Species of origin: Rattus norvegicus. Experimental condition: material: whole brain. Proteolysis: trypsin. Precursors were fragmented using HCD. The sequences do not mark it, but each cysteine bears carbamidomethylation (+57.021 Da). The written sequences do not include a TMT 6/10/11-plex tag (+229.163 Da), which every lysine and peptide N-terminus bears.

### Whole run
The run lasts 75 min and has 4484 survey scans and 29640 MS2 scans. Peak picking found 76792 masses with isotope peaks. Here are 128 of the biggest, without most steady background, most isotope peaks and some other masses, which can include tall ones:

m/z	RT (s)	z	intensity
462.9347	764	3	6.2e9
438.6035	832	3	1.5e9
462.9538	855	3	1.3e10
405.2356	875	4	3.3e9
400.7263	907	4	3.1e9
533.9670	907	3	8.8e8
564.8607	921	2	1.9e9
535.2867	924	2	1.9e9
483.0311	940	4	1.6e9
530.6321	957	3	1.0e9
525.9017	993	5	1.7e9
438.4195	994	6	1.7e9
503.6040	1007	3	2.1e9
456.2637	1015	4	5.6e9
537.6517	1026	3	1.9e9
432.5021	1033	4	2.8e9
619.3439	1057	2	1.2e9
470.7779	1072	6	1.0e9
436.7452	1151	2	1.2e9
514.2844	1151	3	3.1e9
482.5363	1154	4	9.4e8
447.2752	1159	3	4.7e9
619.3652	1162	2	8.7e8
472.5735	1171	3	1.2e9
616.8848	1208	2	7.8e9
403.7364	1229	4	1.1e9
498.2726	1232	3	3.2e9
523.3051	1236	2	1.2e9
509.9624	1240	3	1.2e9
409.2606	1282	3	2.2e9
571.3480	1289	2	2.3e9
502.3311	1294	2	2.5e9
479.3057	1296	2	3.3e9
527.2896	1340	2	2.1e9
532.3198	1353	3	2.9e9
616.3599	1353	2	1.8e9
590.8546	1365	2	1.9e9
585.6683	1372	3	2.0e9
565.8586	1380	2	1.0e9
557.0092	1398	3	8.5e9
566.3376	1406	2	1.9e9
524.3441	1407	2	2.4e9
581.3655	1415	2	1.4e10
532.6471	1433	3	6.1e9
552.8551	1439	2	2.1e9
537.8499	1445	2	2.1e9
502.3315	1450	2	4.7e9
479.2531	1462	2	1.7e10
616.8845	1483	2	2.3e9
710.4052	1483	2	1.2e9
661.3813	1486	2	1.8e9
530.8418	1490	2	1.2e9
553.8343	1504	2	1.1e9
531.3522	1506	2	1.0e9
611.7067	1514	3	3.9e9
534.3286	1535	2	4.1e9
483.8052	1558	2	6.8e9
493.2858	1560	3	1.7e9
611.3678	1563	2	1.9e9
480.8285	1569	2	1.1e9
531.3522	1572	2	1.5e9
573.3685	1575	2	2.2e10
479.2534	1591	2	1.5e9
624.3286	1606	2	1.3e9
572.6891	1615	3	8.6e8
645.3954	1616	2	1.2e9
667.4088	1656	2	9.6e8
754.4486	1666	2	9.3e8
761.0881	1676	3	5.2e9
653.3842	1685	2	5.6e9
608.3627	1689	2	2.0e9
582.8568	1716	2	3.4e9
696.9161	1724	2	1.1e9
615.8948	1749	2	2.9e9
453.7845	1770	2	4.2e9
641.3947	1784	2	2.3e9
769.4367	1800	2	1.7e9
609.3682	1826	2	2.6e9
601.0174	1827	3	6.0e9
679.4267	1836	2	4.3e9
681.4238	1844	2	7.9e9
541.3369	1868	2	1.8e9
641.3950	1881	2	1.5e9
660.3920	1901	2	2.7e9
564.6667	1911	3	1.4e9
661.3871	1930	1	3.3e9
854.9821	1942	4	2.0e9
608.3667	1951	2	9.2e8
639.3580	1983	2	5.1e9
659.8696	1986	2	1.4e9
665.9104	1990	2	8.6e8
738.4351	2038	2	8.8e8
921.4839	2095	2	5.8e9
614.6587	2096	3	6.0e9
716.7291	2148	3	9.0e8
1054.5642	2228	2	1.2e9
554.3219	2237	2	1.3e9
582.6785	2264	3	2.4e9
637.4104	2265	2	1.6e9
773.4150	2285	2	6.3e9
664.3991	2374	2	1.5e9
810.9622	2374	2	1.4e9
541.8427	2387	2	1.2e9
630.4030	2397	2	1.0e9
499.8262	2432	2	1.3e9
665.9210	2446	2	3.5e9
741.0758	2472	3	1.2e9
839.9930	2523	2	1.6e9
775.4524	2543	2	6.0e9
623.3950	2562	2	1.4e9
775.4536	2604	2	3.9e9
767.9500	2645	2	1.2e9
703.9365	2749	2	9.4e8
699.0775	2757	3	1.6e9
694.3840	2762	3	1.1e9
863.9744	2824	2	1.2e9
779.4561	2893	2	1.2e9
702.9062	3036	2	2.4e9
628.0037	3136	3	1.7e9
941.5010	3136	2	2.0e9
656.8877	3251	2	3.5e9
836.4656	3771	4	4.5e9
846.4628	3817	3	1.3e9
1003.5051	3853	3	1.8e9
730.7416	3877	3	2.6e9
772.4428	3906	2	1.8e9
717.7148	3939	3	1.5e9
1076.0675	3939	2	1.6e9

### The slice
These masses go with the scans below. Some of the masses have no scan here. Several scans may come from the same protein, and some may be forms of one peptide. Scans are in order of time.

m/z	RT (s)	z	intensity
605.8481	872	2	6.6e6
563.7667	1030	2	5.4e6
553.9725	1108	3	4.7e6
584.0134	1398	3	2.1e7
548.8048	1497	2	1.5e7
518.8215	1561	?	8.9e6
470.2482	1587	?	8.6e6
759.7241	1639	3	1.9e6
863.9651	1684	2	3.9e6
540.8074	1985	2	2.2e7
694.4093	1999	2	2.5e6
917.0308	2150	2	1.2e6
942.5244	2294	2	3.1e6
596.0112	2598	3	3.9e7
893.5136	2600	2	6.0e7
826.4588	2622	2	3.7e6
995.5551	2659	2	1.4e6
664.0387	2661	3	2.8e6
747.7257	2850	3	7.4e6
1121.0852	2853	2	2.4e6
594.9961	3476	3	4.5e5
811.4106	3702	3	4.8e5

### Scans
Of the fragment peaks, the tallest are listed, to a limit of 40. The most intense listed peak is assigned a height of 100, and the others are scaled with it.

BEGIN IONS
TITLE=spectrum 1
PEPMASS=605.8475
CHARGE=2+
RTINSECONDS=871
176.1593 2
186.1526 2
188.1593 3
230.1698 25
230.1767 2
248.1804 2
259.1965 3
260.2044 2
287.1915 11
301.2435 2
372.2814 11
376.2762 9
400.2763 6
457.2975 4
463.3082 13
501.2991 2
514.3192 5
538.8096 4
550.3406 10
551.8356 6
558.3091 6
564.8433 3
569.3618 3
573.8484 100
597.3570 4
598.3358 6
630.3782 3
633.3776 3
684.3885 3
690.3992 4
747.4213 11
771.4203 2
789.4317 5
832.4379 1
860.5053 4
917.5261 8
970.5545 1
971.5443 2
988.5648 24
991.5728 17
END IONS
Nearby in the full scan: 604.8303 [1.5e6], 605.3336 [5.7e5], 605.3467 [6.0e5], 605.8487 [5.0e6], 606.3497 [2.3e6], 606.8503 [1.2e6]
Ranking:
#1 GLGGM(+15.99)SSK, near certain
Source protein: Protein-arginine deiminase type-2 (Padi2, P20717)
Fragment ions: 376.2762 y_1, 463.3082 y_2, 550.3406 y_3, 287.1915 b_1, 400.2763 b_2, 457.2975 b_3, 514.3192 b_4, 633.3776 y_4-CH4SO, 690.3992 y_5-CH4SO, 747.4213 y_6-CH4SO, 860.5053 y_7-CH4SO, 597.3570 b_5-CH4SO, 684.3885 b_6-CH4SO, 771.4203 b_7-CH4SO, 259.1965 a_1, 372.2814 a_2, 573.8484 parent-CH4SO²⁺, 230.1698 cleaved tag

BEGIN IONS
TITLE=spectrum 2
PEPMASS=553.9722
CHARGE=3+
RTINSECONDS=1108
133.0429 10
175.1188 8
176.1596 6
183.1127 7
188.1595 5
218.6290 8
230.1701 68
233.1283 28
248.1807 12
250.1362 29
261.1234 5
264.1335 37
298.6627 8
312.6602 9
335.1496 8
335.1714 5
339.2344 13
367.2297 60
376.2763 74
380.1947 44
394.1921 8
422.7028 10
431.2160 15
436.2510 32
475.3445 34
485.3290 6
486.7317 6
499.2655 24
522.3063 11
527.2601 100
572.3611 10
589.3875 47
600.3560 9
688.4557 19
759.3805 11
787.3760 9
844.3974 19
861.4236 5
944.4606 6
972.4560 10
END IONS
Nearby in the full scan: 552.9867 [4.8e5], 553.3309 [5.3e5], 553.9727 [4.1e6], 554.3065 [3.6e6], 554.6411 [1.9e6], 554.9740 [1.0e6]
Ranking:
#1 HCPYGQVNVK, near certain
Source protein: Similar to human chromosome 1 open reading frame 53 (C13h1orf53, F7EXE9)
Fragment ions: 376.2763 y_1, 475.3445 y_2, 589.3875 y_3, 688.4557 y_4, 367.2297 b_1, 527.2601 b_2, 264.1335 b_2²⁺, 312.6602 b_3²⁺, 787.3760 b_4, 394.1921 b_4²⁺, 844.3974 b_5, 422.7028 b_5²⁺, 972.4560 b_6, 486.7317 b_6²⁺, 572.3611 y_3-NH3, 339.2344 a_1, 499.2655 a_2, 759.3805 a_4, 944.4606 a_6, 233.1283 int PY-CO, 261.1234 int PY, 133.0429 immonium C(cam), 230.1701 cleaved tag

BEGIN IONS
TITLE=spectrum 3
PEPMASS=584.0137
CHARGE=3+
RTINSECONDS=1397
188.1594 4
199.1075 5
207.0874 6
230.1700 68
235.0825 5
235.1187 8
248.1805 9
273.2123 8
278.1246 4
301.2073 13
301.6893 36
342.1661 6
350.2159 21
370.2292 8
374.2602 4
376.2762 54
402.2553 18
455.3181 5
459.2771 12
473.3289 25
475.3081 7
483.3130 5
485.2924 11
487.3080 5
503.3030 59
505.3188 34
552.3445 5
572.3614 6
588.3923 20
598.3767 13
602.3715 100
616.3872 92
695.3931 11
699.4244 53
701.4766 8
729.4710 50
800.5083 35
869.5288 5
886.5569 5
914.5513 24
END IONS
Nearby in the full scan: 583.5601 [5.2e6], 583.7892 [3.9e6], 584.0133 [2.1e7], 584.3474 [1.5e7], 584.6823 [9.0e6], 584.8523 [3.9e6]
Ranking:
#1 ATTLIANHPPEK, near certain
Source protein: Arylsulfatase B (Arsb, P50430)
Fragment ions: 376.2762 y_1, 505.3188 y_2, 602.3715 y_3, 301.6893 y_3²⁺, 699.4244 y_4, 350.2159 y_4²⁺, 301.2073 b_1, 402.2553 b_2, 503.3030 b_3, 616.3872 b_4, 729.4710 b_5, 800.5083 b_6, 914.5513 b_7, 487.3080 y_2-H2O, 485.2924 b_3-H2O, 598.3767 b_4-H2O, 273.2123 a_1, 374.2602 a_2, 475.3081 a_3, 588.3923 a_4, 701.4766 a_5, 886.5569 a_7, 235.1187 int HP, 230.1700 cleaved tag

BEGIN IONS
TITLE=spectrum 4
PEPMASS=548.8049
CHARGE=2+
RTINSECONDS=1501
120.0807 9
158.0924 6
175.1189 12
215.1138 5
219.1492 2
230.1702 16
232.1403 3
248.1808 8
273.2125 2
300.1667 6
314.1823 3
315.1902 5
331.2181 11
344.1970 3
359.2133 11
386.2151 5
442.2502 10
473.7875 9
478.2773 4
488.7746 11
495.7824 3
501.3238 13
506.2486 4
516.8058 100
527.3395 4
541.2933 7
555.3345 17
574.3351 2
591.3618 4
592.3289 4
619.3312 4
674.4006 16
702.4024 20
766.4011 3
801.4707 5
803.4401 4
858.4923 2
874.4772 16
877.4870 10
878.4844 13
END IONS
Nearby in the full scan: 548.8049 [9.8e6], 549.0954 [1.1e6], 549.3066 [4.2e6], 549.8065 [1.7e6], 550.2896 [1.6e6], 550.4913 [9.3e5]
Ranking:
#1 EM(+15.99)IFVGR, near certain
Source protein: Centrosomal protein 170 (Cep170, A0A0G2K315)
Fragment ions: 175.1189 y_1, 232.1403 y_2, 478.2773 y_4, 591.3618 y_5, 359.2133 b_1, 506.2486 b_2, 619.3312 b_3, 766.4011 b_4, 158.0924 y_1-NH3, 215.1138 y_2-NH3, 314.1823 y_3-NH3, 574.3351 y_5-NH3, 674.4006 y_6-CH4SO, 442.2502 b_2-CH4SO, 555.3345 b_3-CH4SO, 702.4024 b_4-CH4SO, 801.4707 b_5-CH4SO, 858.4923 b_6-CH4SO, 331.2181 a_1, 516.8058 parent-CH4SO²⁺, 120.0807 immonium F, 230.1702 cleaved tag

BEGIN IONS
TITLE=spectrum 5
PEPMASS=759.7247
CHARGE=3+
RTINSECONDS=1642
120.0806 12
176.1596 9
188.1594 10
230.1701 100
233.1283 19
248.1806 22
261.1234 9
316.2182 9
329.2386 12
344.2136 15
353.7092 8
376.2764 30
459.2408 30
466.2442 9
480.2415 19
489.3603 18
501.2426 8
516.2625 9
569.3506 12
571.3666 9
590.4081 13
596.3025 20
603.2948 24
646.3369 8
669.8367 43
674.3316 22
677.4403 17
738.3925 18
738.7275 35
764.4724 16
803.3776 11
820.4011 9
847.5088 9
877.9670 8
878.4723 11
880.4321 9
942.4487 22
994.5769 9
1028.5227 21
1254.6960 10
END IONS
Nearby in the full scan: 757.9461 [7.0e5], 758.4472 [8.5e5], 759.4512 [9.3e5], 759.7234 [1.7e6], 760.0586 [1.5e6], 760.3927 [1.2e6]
Ranking:
#1 NDGSAERPYFM(+15.99)SSTLK, near certain
Source protein: Choline transporter-like protein 2 (Slc44a2, B4F795)
Fragment ions: 376.2764 y_1, 489.3603 y_2, 590.4081 y_3, 677.4403 y_4, 764.4724 y_5, 344.2136 b_1, 459.2408 b_2, 516.2625 b_3, 603.2948 b_4, 674.3316 b_5, 803.3776 b_6, 480.2415 b_7²⁺, 847.5088 y_6-CH4SO, 994.5769 y_7-CH4SO, 1254.6960 y_9-CH4SO, 942.4487 b_7-NH3, 316.2182 a_1, 646.3369 a_5, 738.3925 parent-CH4SO³⁺, 120.0806 immonium F, 230.1701 cleaved tag, 738.7275 parent-CH4SO³⁺ iso1

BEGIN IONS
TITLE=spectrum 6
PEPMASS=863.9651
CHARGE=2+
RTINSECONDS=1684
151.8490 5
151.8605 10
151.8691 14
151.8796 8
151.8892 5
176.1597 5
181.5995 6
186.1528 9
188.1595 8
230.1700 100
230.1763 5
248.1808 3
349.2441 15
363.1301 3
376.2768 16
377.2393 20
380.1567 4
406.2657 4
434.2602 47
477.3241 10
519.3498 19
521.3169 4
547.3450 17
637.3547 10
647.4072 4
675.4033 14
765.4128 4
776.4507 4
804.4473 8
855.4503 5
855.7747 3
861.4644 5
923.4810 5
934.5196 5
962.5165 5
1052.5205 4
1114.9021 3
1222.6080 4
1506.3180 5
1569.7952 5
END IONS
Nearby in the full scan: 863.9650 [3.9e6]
Ranking:
#1 FGIQEGTQCTK, near certain
Source protein: Collectin-12 (Colec12, Q4V885)
Fragment ions: 376.2768 y_1, 477.3241 y_2, 637.3547 y_3, 765.4128 y_4, 923.4810 y_6, 1052.5205 y_7, 377.2393 b_1, 434.2602 b_2, 547.3450 b_3, 675.4033 b_4, 804.4473 b_5, 861.4644 b_6, 962.5165 b_7, 349.2441 a_1, 406.2657 a_2, 519.3498 a_3, 647.4072 a_4, 776.4507 a_5, 934.5196 a_7, 855.4503 parent-NH3²⁺, 230.1700 cleaved tag

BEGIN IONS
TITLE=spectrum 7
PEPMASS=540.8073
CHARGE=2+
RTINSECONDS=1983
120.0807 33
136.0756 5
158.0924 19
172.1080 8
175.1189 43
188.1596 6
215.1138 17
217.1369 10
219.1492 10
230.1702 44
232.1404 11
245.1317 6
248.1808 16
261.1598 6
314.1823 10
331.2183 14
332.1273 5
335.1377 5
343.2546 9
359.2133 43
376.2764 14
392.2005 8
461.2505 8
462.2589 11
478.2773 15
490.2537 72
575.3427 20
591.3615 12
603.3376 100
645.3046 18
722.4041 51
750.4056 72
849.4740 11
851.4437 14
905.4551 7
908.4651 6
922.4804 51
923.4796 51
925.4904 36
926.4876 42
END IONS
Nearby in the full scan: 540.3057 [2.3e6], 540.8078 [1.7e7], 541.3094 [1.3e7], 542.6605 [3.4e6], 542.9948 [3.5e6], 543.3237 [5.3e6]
Against scan 4, this peptide measures about 16.00 Da lighter. The peaks in common include scan 4's b_1, y_1, y_2, y_4 and y_5. Shifted by that mass: scan 4's b_2 to 490.2537, b_3 to 603.3376, b_4 to 750.4056.
Ranking:
#1 EMIFVGR, near certain
Source protein: Centrosomal protein 170 (Cep170, A0A0G2K315)
Fragment ions: 175.1189 y_1, 232.1404 y_2, 478.2773 y_4, 591.3615 y_5, 722.4041 y_6, 359.2133 b_1, 490.2537 b_2, 603.3376 b_3, 750.4056 b_4, 849.4740 b_5, 158.0924 y_1-NH3, 215.1138 y_2-NH3, 314.1823 y_3-NH3, 461.2505 y_4-NH3, 331.2183 a_1, 462.2589 a_2, 575.3427 a_3, 217.1369 int MI-CO, 245.1317 int MI, 261.1598 int IF, 392.2005 int MIF, 120.0807 immonium F, 230.1702 cleaved tag

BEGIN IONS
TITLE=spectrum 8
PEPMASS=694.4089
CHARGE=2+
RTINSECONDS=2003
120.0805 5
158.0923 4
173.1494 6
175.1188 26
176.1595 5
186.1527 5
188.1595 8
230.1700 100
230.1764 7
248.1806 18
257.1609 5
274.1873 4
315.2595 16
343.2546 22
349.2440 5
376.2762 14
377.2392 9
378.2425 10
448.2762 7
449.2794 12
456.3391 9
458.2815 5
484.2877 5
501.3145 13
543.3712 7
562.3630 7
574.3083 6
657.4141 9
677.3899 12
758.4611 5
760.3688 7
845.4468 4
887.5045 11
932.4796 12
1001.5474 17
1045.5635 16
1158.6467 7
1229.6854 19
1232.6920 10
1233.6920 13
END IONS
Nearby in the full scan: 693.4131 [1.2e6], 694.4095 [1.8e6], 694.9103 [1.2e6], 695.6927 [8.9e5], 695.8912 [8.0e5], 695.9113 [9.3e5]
Ranking:
#1 IISNTENLVR, near certain
Source protein: Phosphoserine aminotransferase (Psat1, A0A0G2KAC0)
Fragment ions: 175.1188 y_1, 274.1873 y_2, 501.3145 y_4, 845.4468 y_7, 932.4796 y_8, 1045.5635 y_9, 343.2546 b_1, 456.3391 b_2, 543.3712 b_3, 657.4141 b_4, 758.4611 b_5, 887.5045 b_6, 1001.5474 b_7, 158.0923 y_1-NH3, 257.1609 y_2-NH3, 484.2877 y_4-NH3, 315.2595 a_1, 230.1700 cleaved tag

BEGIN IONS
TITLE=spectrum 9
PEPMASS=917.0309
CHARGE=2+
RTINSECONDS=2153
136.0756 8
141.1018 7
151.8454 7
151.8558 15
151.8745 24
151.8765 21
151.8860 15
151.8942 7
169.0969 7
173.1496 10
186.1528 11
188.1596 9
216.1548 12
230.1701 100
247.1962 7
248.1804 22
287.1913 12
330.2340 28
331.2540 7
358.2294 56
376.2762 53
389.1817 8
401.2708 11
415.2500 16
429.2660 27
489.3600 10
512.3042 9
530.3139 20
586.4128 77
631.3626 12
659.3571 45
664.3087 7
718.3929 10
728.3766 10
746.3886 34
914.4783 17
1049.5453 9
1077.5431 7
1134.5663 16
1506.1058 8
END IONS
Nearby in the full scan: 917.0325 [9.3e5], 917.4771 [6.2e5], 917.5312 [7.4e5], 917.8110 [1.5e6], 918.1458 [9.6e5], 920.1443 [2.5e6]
Ranking:
#1 QATESPAYGIPLK, near certain
Source protein: Receptor accessory protein 3 (Reep3, A0A8I5ZZG2)
Fragment ions: 376.2762 y_1, 489.3600 y_2, 586.4128 y_3, 358.2294 b_1, 429.2660 b_2, 530.3139 b_3, 659.3571 b_4, 746.3886 b_5, 914.4783 b_7, 1077.5431 b_8, 1134.5663 b_9, 512.3042 b_3-H2O, 728.3766 b_5-H2O, 330.2340 a_1, 401.2708 a_2, 631.3626 a_4, 718.3929 a_5, 1049.5453 a_8, 141.1018 int PA-CO, 169.0969 int PA, 389.1817 int PAYG, 136.0756 immonium Y, 230.1701 cleaved tag

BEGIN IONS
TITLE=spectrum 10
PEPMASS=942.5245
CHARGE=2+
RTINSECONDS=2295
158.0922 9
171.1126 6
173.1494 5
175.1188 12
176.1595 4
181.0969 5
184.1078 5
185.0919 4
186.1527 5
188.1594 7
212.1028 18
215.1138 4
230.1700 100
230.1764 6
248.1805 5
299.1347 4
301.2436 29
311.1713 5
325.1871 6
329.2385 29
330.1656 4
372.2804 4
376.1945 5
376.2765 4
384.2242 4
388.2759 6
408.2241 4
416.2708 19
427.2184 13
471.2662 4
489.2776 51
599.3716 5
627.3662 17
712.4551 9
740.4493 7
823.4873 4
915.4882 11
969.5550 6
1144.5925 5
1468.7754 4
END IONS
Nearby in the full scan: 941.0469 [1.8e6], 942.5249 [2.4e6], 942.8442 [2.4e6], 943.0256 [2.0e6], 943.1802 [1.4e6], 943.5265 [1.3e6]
Ranking:
#1 VSPNITQPTLDLGSGR, near certain
Source protein: Polynucleotide 5'-hydroxyl-kinase NOL9 (Nol9, A0A8I5YBW7)
Fragment ions: 175.1188 y_1, 376.1945 y_4, 489.2776 y_5, 915.4882 y_9, 1144.5925 y_11, 1468.7754 y_14, 329.2385 b_1, 416.2708 b_2, 627.3662 b_4, 740.4493 b_5, 969.5550 b_7, 158.0922 y_1-NH3, 215.1138 y_2-NH3, 471.2662 y_5-H2O, 823.4873 b_6-H2O, 301.2436 a_1, 388.2759 a_2, 599.3716 a_4, 712.4551 a_5, 171.1126 int LG, 184.1078 int PN-CO, 185.0919 int SP, 212.1028 int PN, 299.1347 int SPN, 325.1871 int PNI, 330.1656 int TLD, 427.2184 int PTLD, 230.1700 cleaved tag

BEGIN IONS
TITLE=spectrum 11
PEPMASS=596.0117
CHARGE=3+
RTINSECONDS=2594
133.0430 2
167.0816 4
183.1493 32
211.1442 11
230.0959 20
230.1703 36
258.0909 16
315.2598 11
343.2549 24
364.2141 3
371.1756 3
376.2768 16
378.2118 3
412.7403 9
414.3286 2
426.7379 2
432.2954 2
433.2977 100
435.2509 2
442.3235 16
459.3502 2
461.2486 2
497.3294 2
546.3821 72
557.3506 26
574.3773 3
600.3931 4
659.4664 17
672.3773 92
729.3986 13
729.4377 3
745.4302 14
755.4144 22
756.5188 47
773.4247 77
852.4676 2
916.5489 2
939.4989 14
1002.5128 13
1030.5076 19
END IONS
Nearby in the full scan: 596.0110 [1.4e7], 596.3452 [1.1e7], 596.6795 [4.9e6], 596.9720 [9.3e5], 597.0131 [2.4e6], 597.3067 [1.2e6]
Ranking:
#1 IVDDTPCPLLGK, near certain
Source protein: Choline transporter-like protein 2 (Slc44a2, B4F795)
Fragment ions: 376.2768 y_1, 433.2977 y_2, 546.3821 y_3, 659.4664 y_4, 756.5188 y_5, 916.5489 y_6, 343.2549 b_1, 442.3235 b_2, 557.3506 b_3, 672.3773 b_4, 773.4247 b_5, 1030.5076 b_7, 755.4144 b_5-H2O, 852.4676 b_6-H2O, 315.2598 a_1, 414.3286 a_2, 745.4302 a_5, 1002.5128 a_7, 183.1493 int PL-CO, 211.1442 int PL, 230.0959 int PC-CO, 258.0909 int PC, 371.1756 int CPL, 133.0430 immonium C(cam), 230.1703 cleaved tag

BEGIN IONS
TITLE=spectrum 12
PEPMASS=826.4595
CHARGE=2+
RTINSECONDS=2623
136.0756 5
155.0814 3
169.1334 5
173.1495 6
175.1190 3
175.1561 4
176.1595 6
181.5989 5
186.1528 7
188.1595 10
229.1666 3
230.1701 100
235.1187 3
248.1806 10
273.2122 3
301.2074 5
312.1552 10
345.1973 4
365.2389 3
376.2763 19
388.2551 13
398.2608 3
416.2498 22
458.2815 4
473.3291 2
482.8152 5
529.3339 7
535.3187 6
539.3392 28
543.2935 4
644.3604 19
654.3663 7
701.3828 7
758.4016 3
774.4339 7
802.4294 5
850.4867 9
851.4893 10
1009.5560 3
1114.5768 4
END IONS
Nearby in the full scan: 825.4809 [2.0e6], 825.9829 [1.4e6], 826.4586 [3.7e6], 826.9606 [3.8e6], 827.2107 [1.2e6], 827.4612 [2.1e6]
Ranking:
#1 WLDGTPVDYK, near certain
Source protein: Collectin-12 (Colec12, Q4V885)
Fragment ions: 376.2763 y_1, 539.3392 y_2, 654.3663 y_3, 850.4867 y_5, 416.2498 b_1, 529.3339 b_2, 644.3604 b_3, 701.3828 b_4, 802.4294 b_5, 388.2551 a_1, 774.4339 a_5, 312.1552 int PVD, 136.0756 immonium Y, 230.1701 cleaved tag

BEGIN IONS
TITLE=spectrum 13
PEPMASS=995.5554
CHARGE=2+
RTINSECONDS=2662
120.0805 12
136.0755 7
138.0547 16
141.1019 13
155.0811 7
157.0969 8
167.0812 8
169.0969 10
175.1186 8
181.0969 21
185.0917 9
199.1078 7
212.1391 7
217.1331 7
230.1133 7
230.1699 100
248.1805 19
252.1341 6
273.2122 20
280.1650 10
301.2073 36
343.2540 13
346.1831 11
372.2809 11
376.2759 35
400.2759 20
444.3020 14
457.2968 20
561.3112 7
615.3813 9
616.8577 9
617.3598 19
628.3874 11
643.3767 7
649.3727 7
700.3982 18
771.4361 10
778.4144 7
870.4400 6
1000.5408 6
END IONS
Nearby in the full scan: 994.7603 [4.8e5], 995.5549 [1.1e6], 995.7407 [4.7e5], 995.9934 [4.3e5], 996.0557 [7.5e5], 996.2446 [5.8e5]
Ranking:
#1 AVGWGATQLVESADK, near certain
Source protein: Huntingtin-interacting protein 1-related protein (Hip1r, Q99PW9)
Fragment ions: 376.2759 y_1, 649.3727 y_4, 778.4144 y_5, 301.2073 b_1, 400.2759 b_2, 457.2968 b_3, 643.3767 b_4, 700.3982 b_5, 771.4361 b_6, 1000.5408 b_8, 273.2122 a_1, 372.2809 a_2, 615.3813 a_4, 230.1133 int GAT, 230.1699 cleaved tag

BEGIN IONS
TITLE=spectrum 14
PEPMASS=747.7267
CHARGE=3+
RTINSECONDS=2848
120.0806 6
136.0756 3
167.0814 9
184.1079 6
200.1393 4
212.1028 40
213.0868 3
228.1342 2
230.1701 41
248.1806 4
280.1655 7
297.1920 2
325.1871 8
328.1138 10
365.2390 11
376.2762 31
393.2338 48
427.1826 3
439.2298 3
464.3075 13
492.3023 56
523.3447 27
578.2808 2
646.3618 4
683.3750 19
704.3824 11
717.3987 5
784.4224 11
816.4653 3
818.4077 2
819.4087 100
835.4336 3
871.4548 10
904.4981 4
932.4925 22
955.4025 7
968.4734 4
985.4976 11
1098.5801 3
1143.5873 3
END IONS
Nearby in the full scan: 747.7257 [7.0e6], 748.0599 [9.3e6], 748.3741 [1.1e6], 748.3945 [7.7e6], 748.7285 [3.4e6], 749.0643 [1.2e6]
Ranking:
#1 YVPDDIPNINSTCFK, near certain
Source protein: Afadin (Afdn, O35889)
Fragment ions: 376.2762 y_1, 523.3447 y_2, 683.3750 y_3, 784.4224 y_4, 871.4548 y_5, 985.4976 y_6, 1098.5801 y_7, 393.2338 b_1, 492.3023 b_2, 704.3824 b_4, 819.4087 b_5, 932.4925 b_6, 1143.5873 b_8, 968.4734 y_6-NH3, 365.2390 a_1, 464.3075 a_2, 904.4981 a_6, 184.1079 int PN-CO, 200.1393 int NI-CO, 212.1028 int PN, 213.0868 int PD, 228.1342 int NI, 325.1871 int IPN, 328.1138 int PDD, 427.1826 int VPDD, 439.2298 int PNIN, 120.0806 immonium F, 136.0756 immonium Y, 230.1701 cleaved tag

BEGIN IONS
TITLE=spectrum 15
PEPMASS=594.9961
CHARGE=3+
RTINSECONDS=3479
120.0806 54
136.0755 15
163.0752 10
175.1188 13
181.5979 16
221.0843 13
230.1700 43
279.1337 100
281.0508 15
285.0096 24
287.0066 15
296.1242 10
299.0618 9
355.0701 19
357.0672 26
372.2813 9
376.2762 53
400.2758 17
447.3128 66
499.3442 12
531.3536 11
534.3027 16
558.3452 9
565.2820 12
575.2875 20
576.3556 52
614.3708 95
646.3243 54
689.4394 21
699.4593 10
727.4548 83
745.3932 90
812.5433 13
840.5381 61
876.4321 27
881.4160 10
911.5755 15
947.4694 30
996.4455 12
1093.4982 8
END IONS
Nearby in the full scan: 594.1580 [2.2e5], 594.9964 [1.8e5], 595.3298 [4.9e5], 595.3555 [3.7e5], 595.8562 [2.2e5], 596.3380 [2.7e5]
Ranking:
#1 DTEAVMAFLEAK, near certain
Source protein: Centrosomal protein 170 (Cep170, A0A0G2K315)
Fragment ions: 376.2762 y_1, 447.3128 y_2, 576.3556 y_3, 689.4394 y_4, 575.2875 b_3, 646.3243 b_4, 745.3932 b_5, 876.4321 b_6, 947.4694 b_7, 558.3452 y_3-H2O, 120.0806 immonium F, 230.1700 cleaved tag

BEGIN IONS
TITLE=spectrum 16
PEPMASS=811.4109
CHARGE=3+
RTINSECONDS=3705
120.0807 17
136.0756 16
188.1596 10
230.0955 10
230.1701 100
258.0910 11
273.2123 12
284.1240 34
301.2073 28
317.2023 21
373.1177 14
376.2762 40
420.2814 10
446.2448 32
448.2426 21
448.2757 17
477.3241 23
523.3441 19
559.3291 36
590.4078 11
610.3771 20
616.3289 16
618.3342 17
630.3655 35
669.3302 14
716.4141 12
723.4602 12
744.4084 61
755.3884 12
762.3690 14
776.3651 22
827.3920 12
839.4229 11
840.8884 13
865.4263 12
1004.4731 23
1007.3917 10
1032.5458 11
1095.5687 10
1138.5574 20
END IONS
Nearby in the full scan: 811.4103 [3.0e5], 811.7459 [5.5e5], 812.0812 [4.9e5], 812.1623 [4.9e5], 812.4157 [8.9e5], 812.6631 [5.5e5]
Ranking:
#1 SMPACLDPADIATLEGISWR, very likely
Source protein: FHF complex subunit HOOK interacting protein 2B (Fhip2b, B5DEJ2)
Fragment ions: 618.3342 y_5, 1032.5458 y_9, 317.2023 b_1, 448.2426 b_2, 616.3289 b_4, 776.3651 b_5, 1004.4731 b_7, 230.1701 cleaved tag

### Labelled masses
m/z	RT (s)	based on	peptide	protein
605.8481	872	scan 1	GLGGM(+15.99)SSK	Padi2
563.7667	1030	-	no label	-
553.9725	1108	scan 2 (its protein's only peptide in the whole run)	HCPYGQVNVK	C13h1orf53 (rests on one peptide)
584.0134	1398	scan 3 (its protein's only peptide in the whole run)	ATTLIANHPPEK	Arsb (rests on one peptide)
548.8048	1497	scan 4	EM(+15.99)IFVGR	Cep170
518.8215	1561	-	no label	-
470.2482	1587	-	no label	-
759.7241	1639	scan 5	NDGSAERPYFM(+15.99)SSTLK	Slc44a2
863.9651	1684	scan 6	FGIQEGTQCTK	Colec12
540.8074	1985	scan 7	EMIFVGR	Cep170
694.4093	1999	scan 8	IISNTENLVR	Psat1
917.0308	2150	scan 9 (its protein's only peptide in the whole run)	QATESPAYGIPLK	Reep3 (rests on one peptide)
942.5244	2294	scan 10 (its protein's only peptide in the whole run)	VSPNITQPTLDLGSGR	Nol9 (rests on one peptide)
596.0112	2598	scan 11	IVDDTPCPLLGK	Slc44a2
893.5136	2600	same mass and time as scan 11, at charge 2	IVDDTPCPLLGK	Slc44a2
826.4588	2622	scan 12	WLDGTPVDYK	Colec12
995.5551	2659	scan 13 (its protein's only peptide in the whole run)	AVGWGATQLVESADK	Hip1r (rests on one peptide)
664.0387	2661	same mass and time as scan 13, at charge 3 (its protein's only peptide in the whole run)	AVGWGATQLVESADK	Hip1r (rests on one peptide)
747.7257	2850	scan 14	YVPDDIPNINSTCFK	Afdn
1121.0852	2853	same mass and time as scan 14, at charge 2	YVPDDIPNINSTCFK	Afdn
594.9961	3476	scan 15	DTEAVMAFLEAK	Cep170
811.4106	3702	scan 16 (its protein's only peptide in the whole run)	SMPACLDPADIATLEGISWR	Fhip2b (rests on one peptide)

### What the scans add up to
- Scans 4, 7 and 15: 2 peptides of Centrosomal protein 170 (Cep170, A0A0G2K315). These scans cover residues 21-27 and 949-960 of its 1650 residues.
- Scans 5 and 11: 2 peptides of Choline transporter-like protein 2 (Slc44a2, B4F795). These scans cover residues 395-406 and 677-692 of its 705 residues.
- Scans 6 and 12: 2 peptides of Collectin-12 (Colec12, Q4V885). These scans cover residues 19-29 and 679-688 of its 742 residues.